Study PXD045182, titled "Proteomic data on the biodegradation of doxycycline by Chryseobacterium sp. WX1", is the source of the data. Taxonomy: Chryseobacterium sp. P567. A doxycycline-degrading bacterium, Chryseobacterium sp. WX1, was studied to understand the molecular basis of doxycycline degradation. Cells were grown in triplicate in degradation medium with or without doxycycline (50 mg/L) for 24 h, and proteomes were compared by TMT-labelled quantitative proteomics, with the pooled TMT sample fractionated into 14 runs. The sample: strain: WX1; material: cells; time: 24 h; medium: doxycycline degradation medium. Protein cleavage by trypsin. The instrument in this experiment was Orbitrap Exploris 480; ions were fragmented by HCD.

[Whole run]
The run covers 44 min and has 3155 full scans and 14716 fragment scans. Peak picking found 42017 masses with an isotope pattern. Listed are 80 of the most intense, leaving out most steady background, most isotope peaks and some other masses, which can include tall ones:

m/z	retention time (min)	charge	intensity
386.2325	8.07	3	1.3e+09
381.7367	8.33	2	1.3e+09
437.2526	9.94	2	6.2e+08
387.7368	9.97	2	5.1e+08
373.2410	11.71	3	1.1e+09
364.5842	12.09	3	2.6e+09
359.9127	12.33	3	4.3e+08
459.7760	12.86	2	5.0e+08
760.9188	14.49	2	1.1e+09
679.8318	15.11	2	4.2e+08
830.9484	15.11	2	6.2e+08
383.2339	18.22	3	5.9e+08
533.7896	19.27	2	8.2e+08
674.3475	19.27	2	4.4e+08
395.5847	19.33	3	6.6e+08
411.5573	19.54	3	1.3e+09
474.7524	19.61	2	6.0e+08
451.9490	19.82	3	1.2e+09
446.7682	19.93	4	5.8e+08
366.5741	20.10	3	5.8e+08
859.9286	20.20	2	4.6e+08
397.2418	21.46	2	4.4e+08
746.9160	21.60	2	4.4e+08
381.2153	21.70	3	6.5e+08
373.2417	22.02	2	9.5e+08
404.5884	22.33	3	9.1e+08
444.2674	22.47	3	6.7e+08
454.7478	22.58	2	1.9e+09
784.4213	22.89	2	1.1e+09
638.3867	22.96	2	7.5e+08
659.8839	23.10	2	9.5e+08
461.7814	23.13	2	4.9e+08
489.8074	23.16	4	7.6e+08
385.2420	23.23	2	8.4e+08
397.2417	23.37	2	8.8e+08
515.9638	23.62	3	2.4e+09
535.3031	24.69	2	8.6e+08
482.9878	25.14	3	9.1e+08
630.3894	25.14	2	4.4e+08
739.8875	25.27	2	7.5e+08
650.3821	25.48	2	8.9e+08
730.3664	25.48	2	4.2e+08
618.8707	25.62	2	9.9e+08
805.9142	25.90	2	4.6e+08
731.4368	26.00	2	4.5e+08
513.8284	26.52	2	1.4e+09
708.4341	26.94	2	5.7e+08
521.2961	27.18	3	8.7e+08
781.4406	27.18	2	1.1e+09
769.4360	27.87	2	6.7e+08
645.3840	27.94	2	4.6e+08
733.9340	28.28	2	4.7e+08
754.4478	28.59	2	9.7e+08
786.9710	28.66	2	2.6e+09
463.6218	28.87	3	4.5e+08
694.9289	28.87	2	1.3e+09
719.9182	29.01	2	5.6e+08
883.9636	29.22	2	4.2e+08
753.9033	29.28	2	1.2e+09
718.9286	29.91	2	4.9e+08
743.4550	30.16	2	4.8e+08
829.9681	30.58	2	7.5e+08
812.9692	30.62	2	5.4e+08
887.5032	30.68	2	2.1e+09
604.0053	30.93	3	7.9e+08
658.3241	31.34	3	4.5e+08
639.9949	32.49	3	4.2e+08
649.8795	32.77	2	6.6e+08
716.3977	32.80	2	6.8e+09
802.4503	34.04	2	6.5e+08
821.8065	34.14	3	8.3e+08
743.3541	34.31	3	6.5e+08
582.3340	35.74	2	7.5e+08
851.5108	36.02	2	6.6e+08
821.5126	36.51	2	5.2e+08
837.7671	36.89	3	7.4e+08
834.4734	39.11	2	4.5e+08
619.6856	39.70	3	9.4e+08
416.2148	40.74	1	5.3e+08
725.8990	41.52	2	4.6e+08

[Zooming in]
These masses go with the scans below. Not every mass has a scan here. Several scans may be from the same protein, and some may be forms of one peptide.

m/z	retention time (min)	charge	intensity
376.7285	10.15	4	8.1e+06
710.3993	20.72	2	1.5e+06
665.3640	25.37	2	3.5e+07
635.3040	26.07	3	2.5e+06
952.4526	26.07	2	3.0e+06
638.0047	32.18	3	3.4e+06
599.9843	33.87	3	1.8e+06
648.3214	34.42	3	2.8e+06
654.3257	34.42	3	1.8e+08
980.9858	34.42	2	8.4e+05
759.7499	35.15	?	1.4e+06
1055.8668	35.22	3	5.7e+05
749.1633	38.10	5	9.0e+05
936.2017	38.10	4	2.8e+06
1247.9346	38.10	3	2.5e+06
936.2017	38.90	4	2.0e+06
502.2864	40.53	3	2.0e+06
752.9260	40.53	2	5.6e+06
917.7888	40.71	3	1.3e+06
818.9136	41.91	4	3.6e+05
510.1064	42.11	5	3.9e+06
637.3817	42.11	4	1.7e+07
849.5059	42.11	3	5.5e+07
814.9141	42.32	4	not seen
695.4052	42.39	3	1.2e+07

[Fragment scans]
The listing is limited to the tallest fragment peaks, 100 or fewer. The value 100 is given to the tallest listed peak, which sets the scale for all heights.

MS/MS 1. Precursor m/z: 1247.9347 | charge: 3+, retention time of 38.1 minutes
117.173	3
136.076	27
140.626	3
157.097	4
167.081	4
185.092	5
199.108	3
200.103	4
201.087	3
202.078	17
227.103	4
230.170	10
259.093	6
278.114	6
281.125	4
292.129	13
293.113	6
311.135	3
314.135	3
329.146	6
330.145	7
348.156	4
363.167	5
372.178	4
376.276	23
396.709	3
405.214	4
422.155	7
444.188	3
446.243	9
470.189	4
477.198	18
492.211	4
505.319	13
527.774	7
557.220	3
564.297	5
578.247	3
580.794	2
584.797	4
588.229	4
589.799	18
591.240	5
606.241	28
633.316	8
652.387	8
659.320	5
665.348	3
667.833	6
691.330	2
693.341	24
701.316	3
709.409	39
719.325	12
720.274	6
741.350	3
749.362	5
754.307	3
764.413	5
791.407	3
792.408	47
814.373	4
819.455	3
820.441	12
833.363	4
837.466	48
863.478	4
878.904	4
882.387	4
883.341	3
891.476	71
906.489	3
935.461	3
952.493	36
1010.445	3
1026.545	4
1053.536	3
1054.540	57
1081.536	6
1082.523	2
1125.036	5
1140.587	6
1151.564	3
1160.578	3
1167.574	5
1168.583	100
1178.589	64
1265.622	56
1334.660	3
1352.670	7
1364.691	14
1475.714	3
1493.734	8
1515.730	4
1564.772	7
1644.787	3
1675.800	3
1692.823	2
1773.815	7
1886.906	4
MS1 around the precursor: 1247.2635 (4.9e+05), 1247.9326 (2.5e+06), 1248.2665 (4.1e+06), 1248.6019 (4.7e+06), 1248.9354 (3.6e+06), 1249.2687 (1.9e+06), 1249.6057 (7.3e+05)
What it could be:
* [+229.1629]-GNYEVVYNPSYEELYQAEVSPEN[+0.9840]QGFEK[+229.1629]: 0.99
From: Phosphoenolpyruvate carboxykinase (ATP) (pckA, A0A411DR61, Chryseobacterium indologenes)
Peak labels:
mz,ion
136.076,imm Y
157.097,internal PS-CO
167.081,internal PS-H2O
185.092,internal PS
199.108,internal PE-CO
200.103,internal QA
201.087,internal AE
227.103,internal PE
230.170,whole tag
259.093,internal EE
278.114,internal NY
292.129,internal YQ
293.113,internal YE
311.135,internal QAE-H2O
314.135,internal SPE
329.146,internal QAE
330.145,internal PSY-H2O
348.156,internal PSY
363.167,internal YQA
372.178,internal EEL
376.276,y1+
405.214,internal LYQ
422.155,internal YEE
470.189,internal PEN[+0.9840]Q
477.198,internal PSYE
492.211,internal YQAE
505.319,y2+
564.297,b3+
580.794,y8-H2O++
589.799,y8++
606.241,internal PSYEE
633.316,y9++
652.387,y3+
665.348,a4+
693.341,b4+
709.409,y4+
719.325,internal PSYEEL
764.413,a5+
792.408,b5+
819.455,y5-H2O+
820.441,y5-NH3+
837.466,y5+
863.478,a6+
891.476,b6+
935.461,y6-NH3+
952.493,y6+
1026.545,a7+
1054.540,b7+
1081.536,y7+
1140.587,a8+
1151.564,b8-NH3+
1160.578,y8-H2O+
1168.583,b8+
1178.589,y8+
1334.660,b10-H2O+
1352.670,b10+
1364.691,y10+
1493.734,y11+
1515.730,b11+
1564.772,y12+
1644.787,b12+
1675.800,y13-NH3+
1692.823,y13+
1773.815,b13+
1886.906,b14+

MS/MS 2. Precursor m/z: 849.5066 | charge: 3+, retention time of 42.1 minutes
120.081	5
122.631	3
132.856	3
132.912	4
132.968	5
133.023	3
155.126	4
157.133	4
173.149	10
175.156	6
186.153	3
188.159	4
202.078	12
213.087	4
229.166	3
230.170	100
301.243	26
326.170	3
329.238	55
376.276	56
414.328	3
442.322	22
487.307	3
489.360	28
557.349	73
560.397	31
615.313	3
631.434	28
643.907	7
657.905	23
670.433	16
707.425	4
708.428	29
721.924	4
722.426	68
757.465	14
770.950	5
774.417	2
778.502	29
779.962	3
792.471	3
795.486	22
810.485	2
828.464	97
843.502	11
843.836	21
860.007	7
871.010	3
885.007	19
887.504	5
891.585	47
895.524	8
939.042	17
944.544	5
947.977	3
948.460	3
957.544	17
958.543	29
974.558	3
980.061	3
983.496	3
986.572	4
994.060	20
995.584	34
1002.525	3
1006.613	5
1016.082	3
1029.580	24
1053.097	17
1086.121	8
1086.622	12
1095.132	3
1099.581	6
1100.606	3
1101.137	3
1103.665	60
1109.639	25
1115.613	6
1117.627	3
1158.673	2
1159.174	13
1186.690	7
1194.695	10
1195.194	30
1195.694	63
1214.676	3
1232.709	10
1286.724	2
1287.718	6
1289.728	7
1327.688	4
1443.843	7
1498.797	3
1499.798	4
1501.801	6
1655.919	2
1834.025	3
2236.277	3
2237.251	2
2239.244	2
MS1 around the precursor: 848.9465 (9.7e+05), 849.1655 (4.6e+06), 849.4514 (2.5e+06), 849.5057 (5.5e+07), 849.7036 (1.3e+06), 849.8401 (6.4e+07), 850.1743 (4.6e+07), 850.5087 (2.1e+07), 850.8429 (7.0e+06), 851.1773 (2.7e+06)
What it could be:
* [+229.1629]-VIDLSAEK[+229.1629]EPDIFAAIK[+229.1629]: 0.99
From: Phosphoenolpyruvate carboxykinase (ATP) (pckA, A0A411DR61, Chryseobacterium indologenes)
Peak labels:
mz,ion
120.081,imm F
213.087,internal PD
230.170,whole tag
301.243,a1+
326.170,internal PDI
329.238,b1+
376.276,y1+
414.328,a2+
442.322,b2+
487.307,internal EK[+229.1629]
489.360,y2+
557.349,b3+
560.397,y3+
615.313,internal PDIFAA
631.434,y4+
657.905,b8++
670.433,b4+
722.426,b9++
757.465,b5+
770.950,b10++
778.502,y5+
795.486,y10++
810.485,b6-H2O+
828.464,b11++
843.502,precursor-H2O+++
843.836,precursor-NH3+++
860.007,y11++
885.007,b12++
891.585,y6+
895.524,y12++
939.042,y13++
957.544,b7+
958.543,b13++
986.572,y14-H2O++
994.060,b14++
995.584,y14++
1006.613,y7+
1029.580,b15++
1053.097,y15++
1086.121,b16++
1086.622,b16++ M+1
1103.665,y8+
1109.639,y16++
1232.709,y9+
1443.843,b9+
1655.919,b11+

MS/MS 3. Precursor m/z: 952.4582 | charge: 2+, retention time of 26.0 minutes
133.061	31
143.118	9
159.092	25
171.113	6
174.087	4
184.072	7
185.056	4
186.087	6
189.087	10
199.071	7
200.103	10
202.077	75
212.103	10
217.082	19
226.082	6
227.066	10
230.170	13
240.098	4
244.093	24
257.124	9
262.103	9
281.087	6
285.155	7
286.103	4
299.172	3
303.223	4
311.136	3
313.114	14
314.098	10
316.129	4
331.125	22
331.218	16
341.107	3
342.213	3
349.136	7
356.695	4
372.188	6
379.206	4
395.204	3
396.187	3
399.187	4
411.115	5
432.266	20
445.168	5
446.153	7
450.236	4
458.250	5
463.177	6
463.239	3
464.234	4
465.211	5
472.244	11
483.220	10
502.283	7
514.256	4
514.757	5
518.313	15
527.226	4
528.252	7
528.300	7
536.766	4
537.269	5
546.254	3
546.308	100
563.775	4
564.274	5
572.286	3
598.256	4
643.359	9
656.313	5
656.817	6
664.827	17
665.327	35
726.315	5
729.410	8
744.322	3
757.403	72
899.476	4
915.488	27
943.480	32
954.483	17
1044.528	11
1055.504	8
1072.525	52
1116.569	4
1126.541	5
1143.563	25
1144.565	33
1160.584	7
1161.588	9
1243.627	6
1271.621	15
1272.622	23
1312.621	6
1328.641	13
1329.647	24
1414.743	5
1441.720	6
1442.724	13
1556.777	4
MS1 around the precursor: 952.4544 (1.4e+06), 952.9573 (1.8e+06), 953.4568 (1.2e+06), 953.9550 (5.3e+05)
What it could be:
* [+229.1629]-TTNPNWEAQGLNSEN: 0.90
From: Phosphoenolpyruvate carboxykinase (ATP) (pckA, A0A411DR61, Chryseobacterium indologenes)
Peak labels:
mz,ion
133.061,y1+
143.118,internal GL-CO
159.092,imm W
171.113,internal GL
186.087,internal QG
189.087,internal SE-CO
199.071,internal SE-H2O
200.103,internal AQ
212.103,internal NP
217.082,internal SE
230.170,whole tag
244.093,y2-H2O+
257.124,internal AQG
262.103,y2+
285.155,internal GLN
299.172,internal QGL
303.223,a1+
316.129,internal WE
331.125,y3-H2O+
331.218,b1+
349.136,y3+
372.188,internal GLNS
432.266,b2+
445.168,y4-H2O+
446.153,y4-NH3+
463.177,y4+
518.313,a3+
527.226,internal PNWE
528.300,b3-H2O+
546.308,b3+
643.359,b4+
726.315,internal PNWEAQ
729.410,a5+
744.322,y7-NH3+
757.403,b5+
915.488,a6+
943.480,b6+
1044.528,a7+
1055.504,b7-NH3+
1072.525,b7+
1126.541,b8-NH3+
1143.563,b8+
1144.565,b8+ M+1
1243.627,a9+
1271.621,b9+
1272.622,b9+ M+1
1328.641,b10+
1441.720,b11+

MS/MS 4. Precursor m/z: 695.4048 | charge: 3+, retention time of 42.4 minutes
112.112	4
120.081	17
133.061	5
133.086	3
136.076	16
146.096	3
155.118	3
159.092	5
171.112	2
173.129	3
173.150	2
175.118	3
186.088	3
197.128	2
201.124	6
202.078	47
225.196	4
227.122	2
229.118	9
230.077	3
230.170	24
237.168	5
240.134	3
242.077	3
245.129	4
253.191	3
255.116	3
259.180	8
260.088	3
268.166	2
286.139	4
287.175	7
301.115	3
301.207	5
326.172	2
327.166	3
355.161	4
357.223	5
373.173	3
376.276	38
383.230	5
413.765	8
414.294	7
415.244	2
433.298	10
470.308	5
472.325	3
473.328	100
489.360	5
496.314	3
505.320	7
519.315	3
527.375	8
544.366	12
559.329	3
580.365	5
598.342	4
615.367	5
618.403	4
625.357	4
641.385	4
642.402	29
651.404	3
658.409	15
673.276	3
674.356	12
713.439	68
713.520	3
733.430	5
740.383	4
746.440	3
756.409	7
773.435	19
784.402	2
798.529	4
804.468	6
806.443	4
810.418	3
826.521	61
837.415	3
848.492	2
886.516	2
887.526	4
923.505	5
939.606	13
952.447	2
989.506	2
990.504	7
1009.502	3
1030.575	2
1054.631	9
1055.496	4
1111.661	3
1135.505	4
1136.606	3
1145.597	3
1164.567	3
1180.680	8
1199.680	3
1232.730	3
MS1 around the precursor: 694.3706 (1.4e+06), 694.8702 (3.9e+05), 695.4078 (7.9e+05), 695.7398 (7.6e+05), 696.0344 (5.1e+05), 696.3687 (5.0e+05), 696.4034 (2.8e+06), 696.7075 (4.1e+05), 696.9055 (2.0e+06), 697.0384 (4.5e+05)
What it could be:
* [+229.1629]-AIIDAIIDGSIDNAPK[+229.1629]: 0.99
From: a variant or close relative of Phosphoenolpyruvate carboxykinase (ATP) (pckA, A0A411DR61, Chryseobacterium indologenes)
Peak labels:
mz,ion
173.129,internal SI-CO
186.088,internal NA
201.124,internal SI
229.118,internal ID
230.077,internal DN
230.170,whole tag
237.168,y2++
242.077,internal DGS-H2O
260.088,internal DGS
286.139,internal IDG
301.115,internal DNA
301.207,b1+
373.173,internal IDGS
376.276,y1+
414.294,b2+
473.328,y2+
527.375,b3+
544.366,y3+
641.385,y4-NH3+
642.402,b4+
658.409,y4+
713.439,b5+
756.409,y5-NH3+
773.435,y5+
798.529,a6+
826.521,b6+
886.516,y6+
939.606,b7+
1030.575,y8+
1054.631,b8+
1111.661,b9+
1145.597,y9+
1180.680,b10-H2O+

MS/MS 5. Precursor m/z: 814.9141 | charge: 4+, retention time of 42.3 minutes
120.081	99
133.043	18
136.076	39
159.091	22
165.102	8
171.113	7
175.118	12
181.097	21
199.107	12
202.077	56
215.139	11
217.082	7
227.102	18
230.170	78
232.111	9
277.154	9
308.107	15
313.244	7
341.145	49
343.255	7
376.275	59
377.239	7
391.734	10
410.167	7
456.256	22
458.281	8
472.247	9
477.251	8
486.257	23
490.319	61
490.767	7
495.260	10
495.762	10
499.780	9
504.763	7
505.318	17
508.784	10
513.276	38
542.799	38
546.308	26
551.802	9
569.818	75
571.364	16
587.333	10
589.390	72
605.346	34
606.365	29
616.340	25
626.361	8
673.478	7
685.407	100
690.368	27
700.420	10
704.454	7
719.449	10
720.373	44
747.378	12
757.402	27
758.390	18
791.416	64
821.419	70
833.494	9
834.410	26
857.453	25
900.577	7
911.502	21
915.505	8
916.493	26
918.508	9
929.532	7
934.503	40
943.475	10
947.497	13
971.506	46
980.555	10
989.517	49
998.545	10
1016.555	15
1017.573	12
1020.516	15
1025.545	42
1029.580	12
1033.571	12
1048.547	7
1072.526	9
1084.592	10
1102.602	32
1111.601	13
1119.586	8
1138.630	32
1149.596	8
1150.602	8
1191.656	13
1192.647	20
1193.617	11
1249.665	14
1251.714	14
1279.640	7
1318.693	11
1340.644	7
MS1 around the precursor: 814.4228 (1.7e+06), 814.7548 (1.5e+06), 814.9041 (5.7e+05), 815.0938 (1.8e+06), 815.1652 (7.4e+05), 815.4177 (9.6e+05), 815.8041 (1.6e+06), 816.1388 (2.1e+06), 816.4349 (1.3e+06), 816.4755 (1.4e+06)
Compared with scan 3, this peptide measures about 1352.73 Da heavier. Recurring here: that scan's b3+, b5+, b6+ and b7+.
What it could be:
* [+229.1629]-TTNPNWEAQGLNSENFIMFNLTEK[+229.1629]: 0.90
From: Phosphoenolpyruvate carboxykinase (ATP) (pckA, A0A411DR61, Chryseobacterium indologenes)
Peak labels:
mz,ion
120.081,imm F
159.091,imm W
230.170,whole tag
376.275,y1+
505.318,y2+
546.308,b3+
606.365,y3+
719.449,y4+
757.402,b5+
833.494,y5+
943.475,b6+
980.555,y6+
1072.526,b7+
1111.601,y7+

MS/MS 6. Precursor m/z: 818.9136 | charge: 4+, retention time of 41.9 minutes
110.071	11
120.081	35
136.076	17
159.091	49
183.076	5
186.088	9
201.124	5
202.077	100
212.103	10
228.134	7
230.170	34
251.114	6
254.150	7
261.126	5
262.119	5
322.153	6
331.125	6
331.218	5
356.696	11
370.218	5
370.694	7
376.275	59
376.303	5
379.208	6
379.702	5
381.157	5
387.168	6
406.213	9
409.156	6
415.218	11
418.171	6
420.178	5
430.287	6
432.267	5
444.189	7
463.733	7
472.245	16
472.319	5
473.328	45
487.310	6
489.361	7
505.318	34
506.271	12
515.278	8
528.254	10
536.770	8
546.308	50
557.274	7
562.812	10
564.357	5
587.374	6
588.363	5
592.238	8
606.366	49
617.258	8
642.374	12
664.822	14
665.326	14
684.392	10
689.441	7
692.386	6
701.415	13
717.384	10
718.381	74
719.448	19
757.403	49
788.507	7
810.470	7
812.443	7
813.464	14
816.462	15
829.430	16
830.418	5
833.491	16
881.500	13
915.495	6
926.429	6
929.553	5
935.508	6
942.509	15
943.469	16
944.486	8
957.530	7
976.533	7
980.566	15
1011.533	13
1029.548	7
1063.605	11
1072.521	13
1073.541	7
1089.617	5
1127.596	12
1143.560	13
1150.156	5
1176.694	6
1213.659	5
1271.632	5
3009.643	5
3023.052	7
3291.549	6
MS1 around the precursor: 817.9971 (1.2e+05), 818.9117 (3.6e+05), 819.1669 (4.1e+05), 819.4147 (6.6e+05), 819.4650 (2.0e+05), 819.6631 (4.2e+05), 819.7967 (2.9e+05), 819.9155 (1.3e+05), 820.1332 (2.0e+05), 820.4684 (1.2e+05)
Against scan 5, this peptide measures about 16.00 Da heavier. Shared peaks include that scan's b5+, b7+, y1+, y2+, y3+, y4+, y5+ and y6+. Moved by the same mass: that scan's y7+ to 1127.596.
What it could be:
* [+229.1629]-TTNPNWEAQGLNSENFIM[+15.9949]FNLTEK[+229.1629]: 0.99
From: Phosphoenolpyruvate carboxykinase (ATP) (pckA, A0A411DR61, Chryseobacterium indologenes)
Peak labels:
mz,ion
120.081,imm F
159.091,imm W
230.170,whole tag
331.125,internal NSE
331.218,b1+
376.275,y1+
387.168,internal WEA
409.156,internal M[+15.9949]FN
432.267,b2+
487.310,y2-H2O+
505.318,y2+
546.308,b3+
588.363,y3-H2O+
606.366,y3+
719.448,y4+
757.403,b5+
816.462,y5-NH3+
833.491,y5+
980.566,y6+
1063.605,y7-CH4SO+
1072.521,b7+
1127.596,y7+
1143.560,b8+
1271.632,b9+

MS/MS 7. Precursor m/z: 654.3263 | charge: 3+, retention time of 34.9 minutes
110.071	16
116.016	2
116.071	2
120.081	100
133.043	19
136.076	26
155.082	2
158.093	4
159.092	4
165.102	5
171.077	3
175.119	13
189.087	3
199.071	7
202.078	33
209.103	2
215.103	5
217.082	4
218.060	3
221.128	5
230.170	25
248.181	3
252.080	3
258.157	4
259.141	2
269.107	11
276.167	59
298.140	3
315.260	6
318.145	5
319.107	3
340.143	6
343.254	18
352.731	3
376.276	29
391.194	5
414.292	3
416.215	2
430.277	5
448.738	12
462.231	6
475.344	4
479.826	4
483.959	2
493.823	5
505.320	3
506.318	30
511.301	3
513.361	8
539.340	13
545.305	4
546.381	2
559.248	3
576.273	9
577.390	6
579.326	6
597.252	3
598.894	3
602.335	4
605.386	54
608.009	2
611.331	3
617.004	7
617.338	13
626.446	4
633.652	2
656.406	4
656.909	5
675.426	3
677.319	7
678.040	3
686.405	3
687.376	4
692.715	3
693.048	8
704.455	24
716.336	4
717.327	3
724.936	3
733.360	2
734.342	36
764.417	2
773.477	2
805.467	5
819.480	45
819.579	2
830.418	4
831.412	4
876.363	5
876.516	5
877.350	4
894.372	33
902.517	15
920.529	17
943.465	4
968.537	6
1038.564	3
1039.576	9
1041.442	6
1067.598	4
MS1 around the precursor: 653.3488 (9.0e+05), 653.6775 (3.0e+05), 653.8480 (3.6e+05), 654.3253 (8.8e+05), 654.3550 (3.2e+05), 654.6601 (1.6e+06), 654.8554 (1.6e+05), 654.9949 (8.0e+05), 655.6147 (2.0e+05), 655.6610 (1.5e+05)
What it could be:
* [+229.1629]-IYVVDTFC[+57.0215]GTNADTR: 0.99
From: Phosphoenolpyruvate carboxykinase (ATP) (pckA, A0A411DR61, Chryseobacterium indologenes)
Peak labels:
mz,ion
120.081,imm F
133.043,imm C(cam)
136.076,imm Y
158.093,y1-NH3+
175.119,y1+
189.087,internal DT-CO
199.071,internal DT-H2O
215.103,internal VD
217.082,internal DT
218.060,internal C[+57.0215]G
230.170,whole tag
258.157,y2-H2O+
259.141,y2-NH3+
276.167,y2+
315.260,a1+
319.107,internal C[+57.0215]GT
343.254,b1+
391.194,y3+
462.231,y4+
506.318,b2+
559.248,y5-NH3+
576.273,y5+
577.390,a3+
605.386,b3+
677.319,y6+
704.455,b4+
716.336,y7-H2O+
734.342,y7+
819.480,b5+
876.363,y8-H2O+
877.350,y8-NH3+
894.372,y8+
902.517,b6-H2O+
920.529,b6+
1041.442,y9+
1067.598,b7+

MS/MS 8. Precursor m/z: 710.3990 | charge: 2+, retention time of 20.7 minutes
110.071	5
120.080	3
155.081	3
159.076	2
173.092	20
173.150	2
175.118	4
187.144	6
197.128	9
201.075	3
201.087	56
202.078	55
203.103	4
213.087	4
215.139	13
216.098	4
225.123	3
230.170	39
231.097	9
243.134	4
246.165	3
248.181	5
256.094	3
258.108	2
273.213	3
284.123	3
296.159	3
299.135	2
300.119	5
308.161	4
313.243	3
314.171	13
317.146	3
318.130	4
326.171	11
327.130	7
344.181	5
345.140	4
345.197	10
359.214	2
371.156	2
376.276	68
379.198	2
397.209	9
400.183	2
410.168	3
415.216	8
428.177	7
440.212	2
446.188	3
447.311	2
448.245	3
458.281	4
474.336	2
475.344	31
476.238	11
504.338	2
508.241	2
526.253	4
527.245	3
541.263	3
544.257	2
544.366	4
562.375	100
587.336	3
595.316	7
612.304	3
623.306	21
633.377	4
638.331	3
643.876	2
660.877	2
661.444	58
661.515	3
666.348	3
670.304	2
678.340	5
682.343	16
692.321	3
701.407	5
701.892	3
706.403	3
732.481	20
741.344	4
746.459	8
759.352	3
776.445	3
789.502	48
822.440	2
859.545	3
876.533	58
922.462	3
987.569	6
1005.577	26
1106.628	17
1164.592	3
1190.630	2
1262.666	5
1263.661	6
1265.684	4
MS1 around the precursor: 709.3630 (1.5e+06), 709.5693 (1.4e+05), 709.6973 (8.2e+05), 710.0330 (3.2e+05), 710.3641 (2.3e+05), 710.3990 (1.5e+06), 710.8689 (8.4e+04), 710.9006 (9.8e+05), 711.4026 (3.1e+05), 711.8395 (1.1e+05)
What it could be:
* AELTESGAVSVK[+229.1629]: 0.99
From: Phosphoenolpyruvate carboxykinase (ATP) (pckA, A0A411DR61, Chryseobacterium indologenes)
Peak labels:
mz,ion
173.092,a2+
187.144,internal LT-CO
197.128,internal LT-H2O
201.087,b2+
203.103,internal TE-CO
213.087,internal TE-H2O
215.139,internal LT
216.098,internal SGA
225.123,internal EL-H2O
230.170,whole tag
231.097,internal TE
243.134,internal EL
296.159,b3-H2O+
300.119,internal TES-H2O
314.171,b3+
318.130,internal TES
326.171,internal ELT-H2O
344.181,internal ELT
345.140,internal ESGA
376.276,y1+
397.209,b4-H2O+
415.216,b4+
475.344,y2+
526.253,b5-H2O+
544.257,b5+
544.366,y3-H2O+
562.375,y3+
661.444,y4+
670.304,b7-H2O+
732.481,y5+
741.344,b8-H2O+
759.352,b8+
789.502,y6+
876.533,y7+
987.569,y8-H2O+
1005.577,y8+
1106.628,y9+

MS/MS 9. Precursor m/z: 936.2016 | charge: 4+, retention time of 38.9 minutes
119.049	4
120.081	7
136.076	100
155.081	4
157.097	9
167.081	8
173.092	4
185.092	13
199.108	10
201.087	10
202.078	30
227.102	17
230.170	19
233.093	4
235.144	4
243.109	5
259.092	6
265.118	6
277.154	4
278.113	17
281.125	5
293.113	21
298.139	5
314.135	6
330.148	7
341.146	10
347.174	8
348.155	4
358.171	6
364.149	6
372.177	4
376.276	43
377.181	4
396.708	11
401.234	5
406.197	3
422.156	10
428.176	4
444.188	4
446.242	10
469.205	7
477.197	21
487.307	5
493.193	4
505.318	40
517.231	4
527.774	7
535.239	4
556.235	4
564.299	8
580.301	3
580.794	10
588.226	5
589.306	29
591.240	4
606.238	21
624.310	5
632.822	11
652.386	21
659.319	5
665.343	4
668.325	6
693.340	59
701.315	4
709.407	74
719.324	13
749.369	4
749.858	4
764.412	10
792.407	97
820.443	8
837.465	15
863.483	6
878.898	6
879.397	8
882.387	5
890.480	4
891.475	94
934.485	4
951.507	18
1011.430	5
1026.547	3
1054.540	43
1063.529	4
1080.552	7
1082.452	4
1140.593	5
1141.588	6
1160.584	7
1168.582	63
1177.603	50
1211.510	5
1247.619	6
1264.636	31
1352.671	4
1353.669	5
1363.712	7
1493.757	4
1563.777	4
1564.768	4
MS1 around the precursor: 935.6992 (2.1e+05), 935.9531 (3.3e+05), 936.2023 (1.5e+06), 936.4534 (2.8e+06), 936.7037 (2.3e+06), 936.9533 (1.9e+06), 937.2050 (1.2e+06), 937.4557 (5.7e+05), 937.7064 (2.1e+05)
Same neutral mass as scan 1, in a different charge state. A modification may sit on another residue here, which would move the fragments between the two sites. Shared peaks include that scan's b7+, b8+, b10+, y1+, y2+, y3+, y4+ and y5+.
What it could be:
* [+229.1629]-GNYEVVYNPSYEELYQ[+0.9840]AEVSPENQGFEK[+229.1629]: 0.75
* [+229.1629]-GNYEVVYNPSYEELYQAEVSPENQGFEK[+229.1629] as its M+1 isotope: 0.15
From: Phosphoenolpyruvate carboxykinase (ATP) (pckA, A0A411DR61, Chryseobacterium indologenes)
Peak labels (top candidate):
mz,ion
120.081,imm F
136.076,imm Y
157.097,internal PS-CO
167.081,internal PS-H2O
173.092,internal Q[+0.9840]A-CO
185.092,internal PS
199.108,internal PE-CO
201.087,internal Q[+0.9840]A
227.102,internal PE
230.170,whole tag
243.109,internal NQ
259.092,internal EE
265.118,internal YE-CO
277.154,internal LY
278.113,internal NY
293.113,internal YE
314.135,internal SPE
341.146,internal PEN
348.155,internal PSY
364.149,internal YQ[+0.9840]A
372.177,internal EEL
376.276,y1+
377.181,internal VYN
401.234,b2+
406.197,internal ELY
422.156,internal YEE
428.176,internal SPEN
469.205,internal PENQ
477.197,internal PSYE
487.307,y2-H2O+
493.193,internal YQ[+0.9840]AE
505.318,y2+
535.239,internal YEEL
564.299,b3+
580.301,y8-H2O++
580.794,y8-NH3++
589.306,y8++
606.238,internal PSYEE
624.310,y9-NH3++
632.822,y9++
652.386,y3+
665.343,a4+
693.340,b4+
709.407,y4+
719.324,internal PSYEEL
764.412,a5+
792.407,b5+
820.443,y5-NH3+
837.465,y5+
863.483,a6+
891.475,b6+
934.485,y6-NH3+
951.507,y6+
1026.547,a7+
1054.540,b7+
1063.529,y7-NH3+
1080.552,y7+
1140.593,a8+
1141.588,a8+ M+1
1160.584,y8-NH3+
1168.582,b8+
1177.603,y8+
1247.619,b9-H2O+
1264.636,y9+
1352.671,b10+
1353.669,b10+ M+1
1363.712,y10+
1563.777,y12+
1564.768,y12+ M+1

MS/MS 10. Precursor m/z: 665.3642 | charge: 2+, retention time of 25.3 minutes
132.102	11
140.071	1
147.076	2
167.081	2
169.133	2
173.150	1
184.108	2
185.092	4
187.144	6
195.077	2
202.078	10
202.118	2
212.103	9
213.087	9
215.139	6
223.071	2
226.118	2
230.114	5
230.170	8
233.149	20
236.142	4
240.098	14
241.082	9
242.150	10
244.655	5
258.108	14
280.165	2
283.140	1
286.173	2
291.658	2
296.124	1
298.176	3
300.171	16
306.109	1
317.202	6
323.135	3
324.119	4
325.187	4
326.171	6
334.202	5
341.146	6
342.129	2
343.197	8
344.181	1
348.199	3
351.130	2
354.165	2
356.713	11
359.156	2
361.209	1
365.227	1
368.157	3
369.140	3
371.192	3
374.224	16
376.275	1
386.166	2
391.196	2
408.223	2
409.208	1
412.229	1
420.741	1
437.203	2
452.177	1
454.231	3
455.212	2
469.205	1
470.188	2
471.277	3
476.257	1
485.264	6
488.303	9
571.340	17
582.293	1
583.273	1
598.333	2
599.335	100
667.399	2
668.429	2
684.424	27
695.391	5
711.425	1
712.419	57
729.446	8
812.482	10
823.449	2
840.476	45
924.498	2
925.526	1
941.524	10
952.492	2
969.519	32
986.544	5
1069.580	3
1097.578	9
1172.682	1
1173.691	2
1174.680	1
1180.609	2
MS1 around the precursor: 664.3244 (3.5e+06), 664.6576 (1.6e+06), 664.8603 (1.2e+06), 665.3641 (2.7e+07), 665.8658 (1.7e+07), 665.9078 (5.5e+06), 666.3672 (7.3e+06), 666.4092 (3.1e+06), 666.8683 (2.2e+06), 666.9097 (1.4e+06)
What it could be:
* [+229.1629]-SGPQLQEQTI: 0.99
From: Phosphoenolpyruvate carboxykinase (ATP) (pckA, A0A411DR61, Chryseobacterium indologenes)
Peak labels:
mz,ion
132.102,y1+
202.118,internal QT-CO
212.103,internal QT-H2O
215.139,y2-H2O+
226.118,internal PQ
230.114,internal QT
230.170,whole tag
233.149,y2+
240.098,internal QE-H2O
242.150,internal QL
258.108,internal QE
283.140,internal GPQ
317.202,b1+
341.146,internal EQT-H2O
343.197,y3-H2O+
344.181,y3-NH3+
359.156,internal EQT
361.209,y3+
368.157,internal QEQ-H2O
371.192,internal LQE
374.224,b2+
386.166,internal QEQ
471.277,b3+
571.340,a4+
599.335,b4+
684.424,a5+
695.391,b5-NH3+
712.419,b5+
812.482,a6+
823.449,b6-NH3+
840.476,b6+
941.524,a7+
952.492,b7-NH3+
969.519,b7+
1069.580,a8+
1097.578,b8+
1180.609,b9-H2O+

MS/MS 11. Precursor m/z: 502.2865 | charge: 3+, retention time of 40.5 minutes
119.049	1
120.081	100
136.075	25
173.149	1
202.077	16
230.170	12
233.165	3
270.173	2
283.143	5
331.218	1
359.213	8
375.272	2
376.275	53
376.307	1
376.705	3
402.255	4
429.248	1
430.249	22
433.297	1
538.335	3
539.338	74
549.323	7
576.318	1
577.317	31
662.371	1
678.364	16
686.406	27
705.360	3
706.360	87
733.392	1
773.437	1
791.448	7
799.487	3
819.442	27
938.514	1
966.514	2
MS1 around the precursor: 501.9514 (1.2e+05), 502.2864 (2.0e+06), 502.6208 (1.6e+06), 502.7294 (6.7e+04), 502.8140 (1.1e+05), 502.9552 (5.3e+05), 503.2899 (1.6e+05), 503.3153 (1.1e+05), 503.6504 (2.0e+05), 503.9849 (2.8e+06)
What it could be:
* [+229.1629]-EAFELFYK[+229.1629]: 0.99
From: Uncharacterized protein (EU348_01280, A0A411DHQ0, Chryseobacterium indologenes)
Peak labels:
mz,ion
120.081,imm F
136.075,imm Y
230.170,whole tag
270.173,y2++
331.218,a1+
359.213,b1+
376.275,y1+
402.255,a2+
430.249,b2+
539.338,y2+
549.323,a3+
577.317,b3+
678.364,a4+
686.406,y3+
706.360,b4+
791.448,a5+
799.487,y4+
819.442,b5+
938.514,a6+
966.514,b6+

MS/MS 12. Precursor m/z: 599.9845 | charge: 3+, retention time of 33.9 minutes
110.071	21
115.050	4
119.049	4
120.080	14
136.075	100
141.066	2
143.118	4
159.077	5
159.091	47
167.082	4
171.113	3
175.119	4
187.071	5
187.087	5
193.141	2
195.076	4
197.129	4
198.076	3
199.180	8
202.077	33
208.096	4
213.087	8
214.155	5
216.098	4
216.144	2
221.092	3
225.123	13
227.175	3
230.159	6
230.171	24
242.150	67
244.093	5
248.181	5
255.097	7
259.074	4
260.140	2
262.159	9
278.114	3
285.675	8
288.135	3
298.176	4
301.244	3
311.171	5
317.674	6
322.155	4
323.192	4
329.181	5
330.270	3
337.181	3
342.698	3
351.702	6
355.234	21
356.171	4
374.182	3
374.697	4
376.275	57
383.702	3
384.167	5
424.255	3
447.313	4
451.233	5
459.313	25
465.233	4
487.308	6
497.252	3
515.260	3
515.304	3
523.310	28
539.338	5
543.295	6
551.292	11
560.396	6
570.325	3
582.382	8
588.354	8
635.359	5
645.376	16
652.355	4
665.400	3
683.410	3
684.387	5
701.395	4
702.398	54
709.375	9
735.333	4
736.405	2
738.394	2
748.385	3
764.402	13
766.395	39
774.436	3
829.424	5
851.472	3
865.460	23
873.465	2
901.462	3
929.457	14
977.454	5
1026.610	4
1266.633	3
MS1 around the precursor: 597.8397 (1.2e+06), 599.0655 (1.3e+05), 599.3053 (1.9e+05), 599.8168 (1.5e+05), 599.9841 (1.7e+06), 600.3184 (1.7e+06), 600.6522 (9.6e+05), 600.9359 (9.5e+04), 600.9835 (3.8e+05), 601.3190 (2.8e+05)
What it could be:
* LQIIGGTWYGGEM[+15.9949]K[+229.1629]: 0.99
From: Phosphoenolpyruvate carboxykinase (ATP) (pckA, A0A411DR61, Chryseobacterium indologenes)
Peak labels:
mz,ion
115.050,internal GG
136.075,imm Y
141.066,internal GT-H2O
143.118,internal IG-CO
159.077,internal GT
159.091,imm W
171.113,internal IG
187.071,internal GE
199.180,internal II-CO
214.155,a2+
216.098,internal GGT
221.092,internal YG
225.123,b2-NH3+
227.175,internal II
230.159,y2-CH4SO++
230.171,whole tag
242.150,b2+
244.093,internal GGE
260.140,internal TW-CO
262.159,y2++
278.114,internal YGG
288.135,internal TW
317.674,y3-H2O++
329.181,internal IGGT
351.702,y5-CH4SO++
355.234,b3+
374.697,y5-H2O++
376.275,y1+
383.702,y5++
459.313,y2-CH4SO+
465.233,y6++
523.310,y2+
588.354,y3-CH4SO+
645.376,y4-CH4SO+
652.355,y3+
665.400,b7-H2O+
683.410,b7+
702.398,y5-CH4SO+
709.375,y4+
748.385,y5-H2O+
766.395,y5+
851.472,b8-H2O+
865.460,y6-CH4SO+
929.457,y6+
1266.633,y10-CH4SO+

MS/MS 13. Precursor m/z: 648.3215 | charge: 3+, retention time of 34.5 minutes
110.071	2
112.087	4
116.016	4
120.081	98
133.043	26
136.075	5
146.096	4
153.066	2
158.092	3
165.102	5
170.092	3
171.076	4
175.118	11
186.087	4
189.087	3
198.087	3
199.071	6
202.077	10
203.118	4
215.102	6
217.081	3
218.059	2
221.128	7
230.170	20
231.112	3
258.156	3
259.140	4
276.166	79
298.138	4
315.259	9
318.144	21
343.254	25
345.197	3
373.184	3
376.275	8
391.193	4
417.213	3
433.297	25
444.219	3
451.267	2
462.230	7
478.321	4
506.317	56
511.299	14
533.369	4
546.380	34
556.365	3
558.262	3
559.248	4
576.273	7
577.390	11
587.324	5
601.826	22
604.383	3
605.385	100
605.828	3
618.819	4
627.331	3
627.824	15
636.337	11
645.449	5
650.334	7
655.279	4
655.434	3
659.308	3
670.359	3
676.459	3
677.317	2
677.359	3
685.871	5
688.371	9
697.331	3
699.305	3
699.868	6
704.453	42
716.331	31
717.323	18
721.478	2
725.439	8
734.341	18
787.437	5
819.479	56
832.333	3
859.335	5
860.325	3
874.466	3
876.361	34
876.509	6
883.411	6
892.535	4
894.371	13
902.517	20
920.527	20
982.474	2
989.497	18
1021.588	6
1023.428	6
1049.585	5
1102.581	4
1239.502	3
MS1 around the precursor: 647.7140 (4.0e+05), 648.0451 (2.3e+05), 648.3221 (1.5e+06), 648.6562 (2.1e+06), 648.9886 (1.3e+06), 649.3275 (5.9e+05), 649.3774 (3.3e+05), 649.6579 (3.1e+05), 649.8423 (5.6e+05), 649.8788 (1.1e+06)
What it could be: unassigned

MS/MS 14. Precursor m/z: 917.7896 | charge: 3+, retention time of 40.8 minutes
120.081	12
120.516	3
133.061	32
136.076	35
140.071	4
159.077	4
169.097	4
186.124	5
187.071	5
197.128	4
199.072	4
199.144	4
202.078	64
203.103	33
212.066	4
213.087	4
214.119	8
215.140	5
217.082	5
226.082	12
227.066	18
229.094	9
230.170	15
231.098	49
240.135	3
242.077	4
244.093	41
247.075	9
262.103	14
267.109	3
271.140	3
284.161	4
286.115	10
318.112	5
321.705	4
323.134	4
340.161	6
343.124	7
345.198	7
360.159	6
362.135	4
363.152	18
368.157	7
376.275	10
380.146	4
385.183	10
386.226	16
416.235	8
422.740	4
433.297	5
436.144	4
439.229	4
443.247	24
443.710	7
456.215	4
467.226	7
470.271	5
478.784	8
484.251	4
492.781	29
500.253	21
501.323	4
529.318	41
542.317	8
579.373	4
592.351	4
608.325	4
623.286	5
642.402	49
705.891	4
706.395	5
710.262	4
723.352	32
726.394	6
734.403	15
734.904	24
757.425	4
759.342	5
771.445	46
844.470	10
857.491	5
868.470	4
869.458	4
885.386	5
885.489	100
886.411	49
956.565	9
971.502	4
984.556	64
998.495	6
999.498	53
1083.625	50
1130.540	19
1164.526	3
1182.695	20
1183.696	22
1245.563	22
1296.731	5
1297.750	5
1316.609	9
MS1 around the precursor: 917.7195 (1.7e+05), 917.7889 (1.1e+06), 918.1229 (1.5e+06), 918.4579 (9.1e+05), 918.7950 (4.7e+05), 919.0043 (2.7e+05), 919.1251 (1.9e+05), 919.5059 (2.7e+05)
What it could be:
* [+229.1629]-DALLENVVVNNGVADYTDGSITEN: 0.99
From: Phosphoenolpyruvate carboxykinase (ATP) (pckA, A0A411DR61, Chryseobacterium indologenes)
Peak labels:
mz,ion
133.061,y1+
136.076,imm Y
230.170,whole tag
244.093,y2-H2O+
262.103,y2+
271.140,internal NGV
286.115,internal NNG
345.198,b1+
362.135,internal DYT-H2O
363.152,y3+
380.146,internal DYT
385.183,internal VNNG
416.235,b2+
501.323,a3+
529.318,b3+
642.402,b4+
771.445,b5+
857.491,a6+
868.470,b6-NH3+
885.489,b6+
956.565,a7+
984.556,b7+
1083.625,b8+
1182.695,b9+
1183.696,b9+ M+1
1296.731,b10+

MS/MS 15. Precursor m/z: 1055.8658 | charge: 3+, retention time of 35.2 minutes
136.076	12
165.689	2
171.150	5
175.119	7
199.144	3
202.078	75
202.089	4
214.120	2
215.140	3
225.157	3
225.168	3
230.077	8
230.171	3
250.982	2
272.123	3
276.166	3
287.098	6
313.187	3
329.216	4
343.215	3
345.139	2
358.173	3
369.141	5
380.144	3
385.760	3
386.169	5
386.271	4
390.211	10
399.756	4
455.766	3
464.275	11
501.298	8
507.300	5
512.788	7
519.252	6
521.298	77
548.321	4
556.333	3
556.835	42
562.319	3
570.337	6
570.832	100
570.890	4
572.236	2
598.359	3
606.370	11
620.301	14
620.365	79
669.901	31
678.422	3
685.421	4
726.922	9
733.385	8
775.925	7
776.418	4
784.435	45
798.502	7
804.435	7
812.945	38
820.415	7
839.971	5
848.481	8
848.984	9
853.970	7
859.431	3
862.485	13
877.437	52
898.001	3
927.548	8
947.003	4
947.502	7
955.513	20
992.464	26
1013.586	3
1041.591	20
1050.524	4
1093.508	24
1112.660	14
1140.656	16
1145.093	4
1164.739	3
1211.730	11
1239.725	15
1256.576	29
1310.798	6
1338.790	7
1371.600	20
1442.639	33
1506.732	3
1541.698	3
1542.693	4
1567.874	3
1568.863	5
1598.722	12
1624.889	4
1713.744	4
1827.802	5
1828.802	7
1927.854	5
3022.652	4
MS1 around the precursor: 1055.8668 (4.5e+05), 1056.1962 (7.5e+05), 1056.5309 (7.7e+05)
What it could be:
* [+229.1629]-RDALLENVVVNN[+0.9840]GVADYTDGSITENTR: 0.99
From: Phosphoenolpyruvate carboxykinase (ATP) (pckA, A0A411DR61, Chryseobacterium indologenes)
Peak labels:
mz,ion
136.076,imm Y
171.150,internal VV-CO
175.119,y1+
199.144,internal VV
214.120,internal NV
215.140,internal IT
230.077,internal NN[+0.9840]
230.171,whole tag
272.123,internal N[+0.9840]GV
276.166,y2+
287.098,internal NN[+0.9840]G
313.187,internal NVV
343.215,b4++
345.139,internal TEN
380.144,internal DYT
386.169,internal VNN[+0.9840]G
386.271,b1+
390.211,y3+
399.756,b5++
455.766,b6-NH3++
464.275,b6++
501.298,b2+
512.788,b7-NH3++
519.252,y4+
521.298,b7++
562.319,b8-NH3++
570.832,b8++
620.301,y5+
620.365,b9++
669.901,b10++
685.421,b4+
726.922,b11++
733.385,y6+
775.925,b12-NH3++
784.435,b12++
798.502,b5+
804.435,b13-NH3++
812.945,b13++
820.415,y7+
853.970,b14-NH3++
859.431,y8-H2O+
862.485,b14++
877.437,y8+
898.001,b15++
927.548,b6+
947.003,b16-NH3++
947.502,b16-NH3++ M+1
955.513,b16++
992.464,y9+
1041.591,b7+
1093.508,y10+
1112.660,a8+
1140.656,b8+
1145.093,b19++
1211.730,a9+
1239.725,b9+
1256.576,y11+
1310.798,a10+
1338.790,b10+
1371.600,y12+
1442.639,y13+
1541.698,y14+
1542.693,y14+ M+1
1567.874,b12+
1598.722,y15+
1624.889,b13+
1713.744,y16+
1827.802,y17+
1828.802,y17+ M+1

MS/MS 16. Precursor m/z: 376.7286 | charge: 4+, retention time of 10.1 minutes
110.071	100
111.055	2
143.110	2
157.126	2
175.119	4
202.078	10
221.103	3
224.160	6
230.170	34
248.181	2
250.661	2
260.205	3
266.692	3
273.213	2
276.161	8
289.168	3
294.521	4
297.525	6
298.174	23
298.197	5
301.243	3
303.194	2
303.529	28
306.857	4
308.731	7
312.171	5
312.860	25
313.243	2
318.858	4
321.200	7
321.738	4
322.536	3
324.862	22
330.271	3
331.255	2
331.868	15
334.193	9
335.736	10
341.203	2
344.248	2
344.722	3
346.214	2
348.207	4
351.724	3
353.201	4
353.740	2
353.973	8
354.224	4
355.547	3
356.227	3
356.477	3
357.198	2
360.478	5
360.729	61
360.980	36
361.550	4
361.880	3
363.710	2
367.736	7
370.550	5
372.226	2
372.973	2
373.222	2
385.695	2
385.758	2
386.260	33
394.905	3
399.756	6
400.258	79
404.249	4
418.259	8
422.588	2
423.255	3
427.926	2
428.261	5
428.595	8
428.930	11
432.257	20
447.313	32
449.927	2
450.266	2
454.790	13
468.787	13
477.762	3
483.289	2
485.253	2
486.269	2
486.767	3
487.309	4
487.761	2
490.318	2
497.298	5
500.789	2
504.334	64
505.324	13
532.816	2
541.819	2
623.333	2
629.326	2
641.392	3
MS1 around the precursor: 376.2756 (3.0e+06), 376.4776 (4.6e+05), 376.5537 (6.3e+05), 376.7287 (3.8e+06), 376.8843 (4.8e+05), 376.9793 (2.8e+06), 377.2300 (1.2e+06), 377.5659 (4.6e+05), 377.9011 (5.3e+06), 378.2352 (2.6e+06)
What it could be:
* [+229.1629]-M[+15.9949]K[+229.1629]EHGAK[+229.1629]: 0.80
From: Phosphoenolpyruvate carboxykinase (ATP) (pckA, A0A411DR61, Chryseobacterium indologenes), if the peptide is right
Peak labels:
mz,ion
110.071,imm H
224.160,y2++
230.170,whole tag
321.200,y4++
334.193,b4+++
353.201,b5+++
360.729,precursor-CH4SO++++
360.980,precursor-CH4SO++++ M+1
367.736,b2++
372.226,precursor-H2O++++
423.255,b3-H2O++
432.257,b3++
447.313,y2+
487.309,y3-NH3+
500.789,b4++
504.334,y3+
641.392,y4+

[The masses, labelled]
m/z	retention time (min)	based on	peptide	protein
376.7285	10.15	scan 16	[+229.1629]-M[+15.9949]K[+229.1629]EHGAK[+229.1629] (uncertain)	pckA, if the peptide is right
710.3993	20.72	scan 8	AELTESGAVSVK[+229.1629]	pckA
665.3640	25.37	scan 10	[+229.1629]-SGPQLQEQTI	pckA
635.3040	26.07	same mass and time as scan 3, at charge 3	[+229.1629]-TTNPNWEAQGLNSEN	pckA
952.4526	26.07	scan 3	[+229.1629]-TTNPNWEAQGLNSEN	pckA
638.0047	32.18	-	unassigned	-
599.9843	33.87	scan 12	LQIIGGTWYGGEM[+15.9949]K[+229.1629]	pckA
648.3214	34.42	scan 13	unassigned	-
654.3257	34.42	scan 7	[+229.1629]-IYVVDTFC[+57.0215]GTNADTR	pckA
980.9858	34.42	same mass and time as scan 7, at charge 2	[+229.1629]-IYVVDTFC[+57.0215]GTNADTR	pckA
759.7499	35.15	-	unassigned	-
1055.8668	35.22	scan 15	[+229.1629]-RDALLENVVVNN[+0.9840]GVADYTDGSITENTR	pckA
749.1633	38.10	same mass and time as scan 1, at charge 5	[+229.1629]-GNYEVVYNPSYEELYQAEVSPEN[+0.9840]QGFEK[+229.1629]	pckA
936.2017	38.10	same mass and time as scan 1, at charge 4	[+229.1629]-GNYEVVYNPSYEELYQAEVSPEN[+0.9840]QGFEK[+229.1629]	pckA
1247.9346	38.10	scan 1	[+229.1629]-GNYEVVYNPSYEELYQAEVSPEN[+0.9840]QGFEK[+229.1629]	pckA
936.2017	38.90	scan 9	[+229.1629]-GNYEVVYNPSYEELYQ[+0.9840]AEVSPENQGFEK[+229.1629] (uncertain)	pckA
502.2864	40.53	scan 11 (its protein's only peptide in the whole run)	[+229.1629]-EAFELFYK[+229.1629]	Uncharacterized protein (A0A411DHQ0) (rests on one peptide)
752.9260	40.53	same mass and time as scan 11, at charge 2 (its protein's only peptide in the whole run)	[+229.1629]-EAFELFYK[+229.1629]	Uncharacterized protein (A0A411DHQ0) (rests on one peptide)
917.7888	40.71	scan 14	[+229.1629]-DALLENVVVNNGVADYTDGSITEN	pckA
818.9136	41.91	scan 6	[+229.1629]-TTNPNWEAQGLNSENFIM[+15.9949]FNLTEK[+229.1629]	pckA
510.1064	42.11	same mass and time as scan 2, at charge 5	[+229.1629]-VIDLSAEK[+229.1629]EPDIFAAIK[+229.1629]	pckA
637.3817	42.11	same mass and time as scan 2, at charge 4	[+229.1629]-VIDLSAEK[+229.1629]EPDIFAAIK[+229.1629]	pckA
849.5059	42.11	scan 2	[+229.1629]-VIDLSAEK[+229.1629]EPDIFAAIK[+229.1629]	pckA
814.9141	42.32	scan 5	[+229.1629]-TTNPNWEAQGLNSENFIMFNLTEK[+229.1629]	pckA
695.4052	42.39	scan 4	[+229.1629]-AIIDAIIDGSIDNAPK[+229.1629]	a variant or close relative of pckA

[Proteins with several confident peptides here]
- Scans 1, 2, 3, 4, 5, 6, 7, 8, 9, 10, 12, 14 and 15: 11 peptides of Phosphoenolpyruvate carboxykinase (ATP) (pckA, A0A411DR61, Chryseobacterium indologenes) or of its close relatives. Scan 16 may belong here too.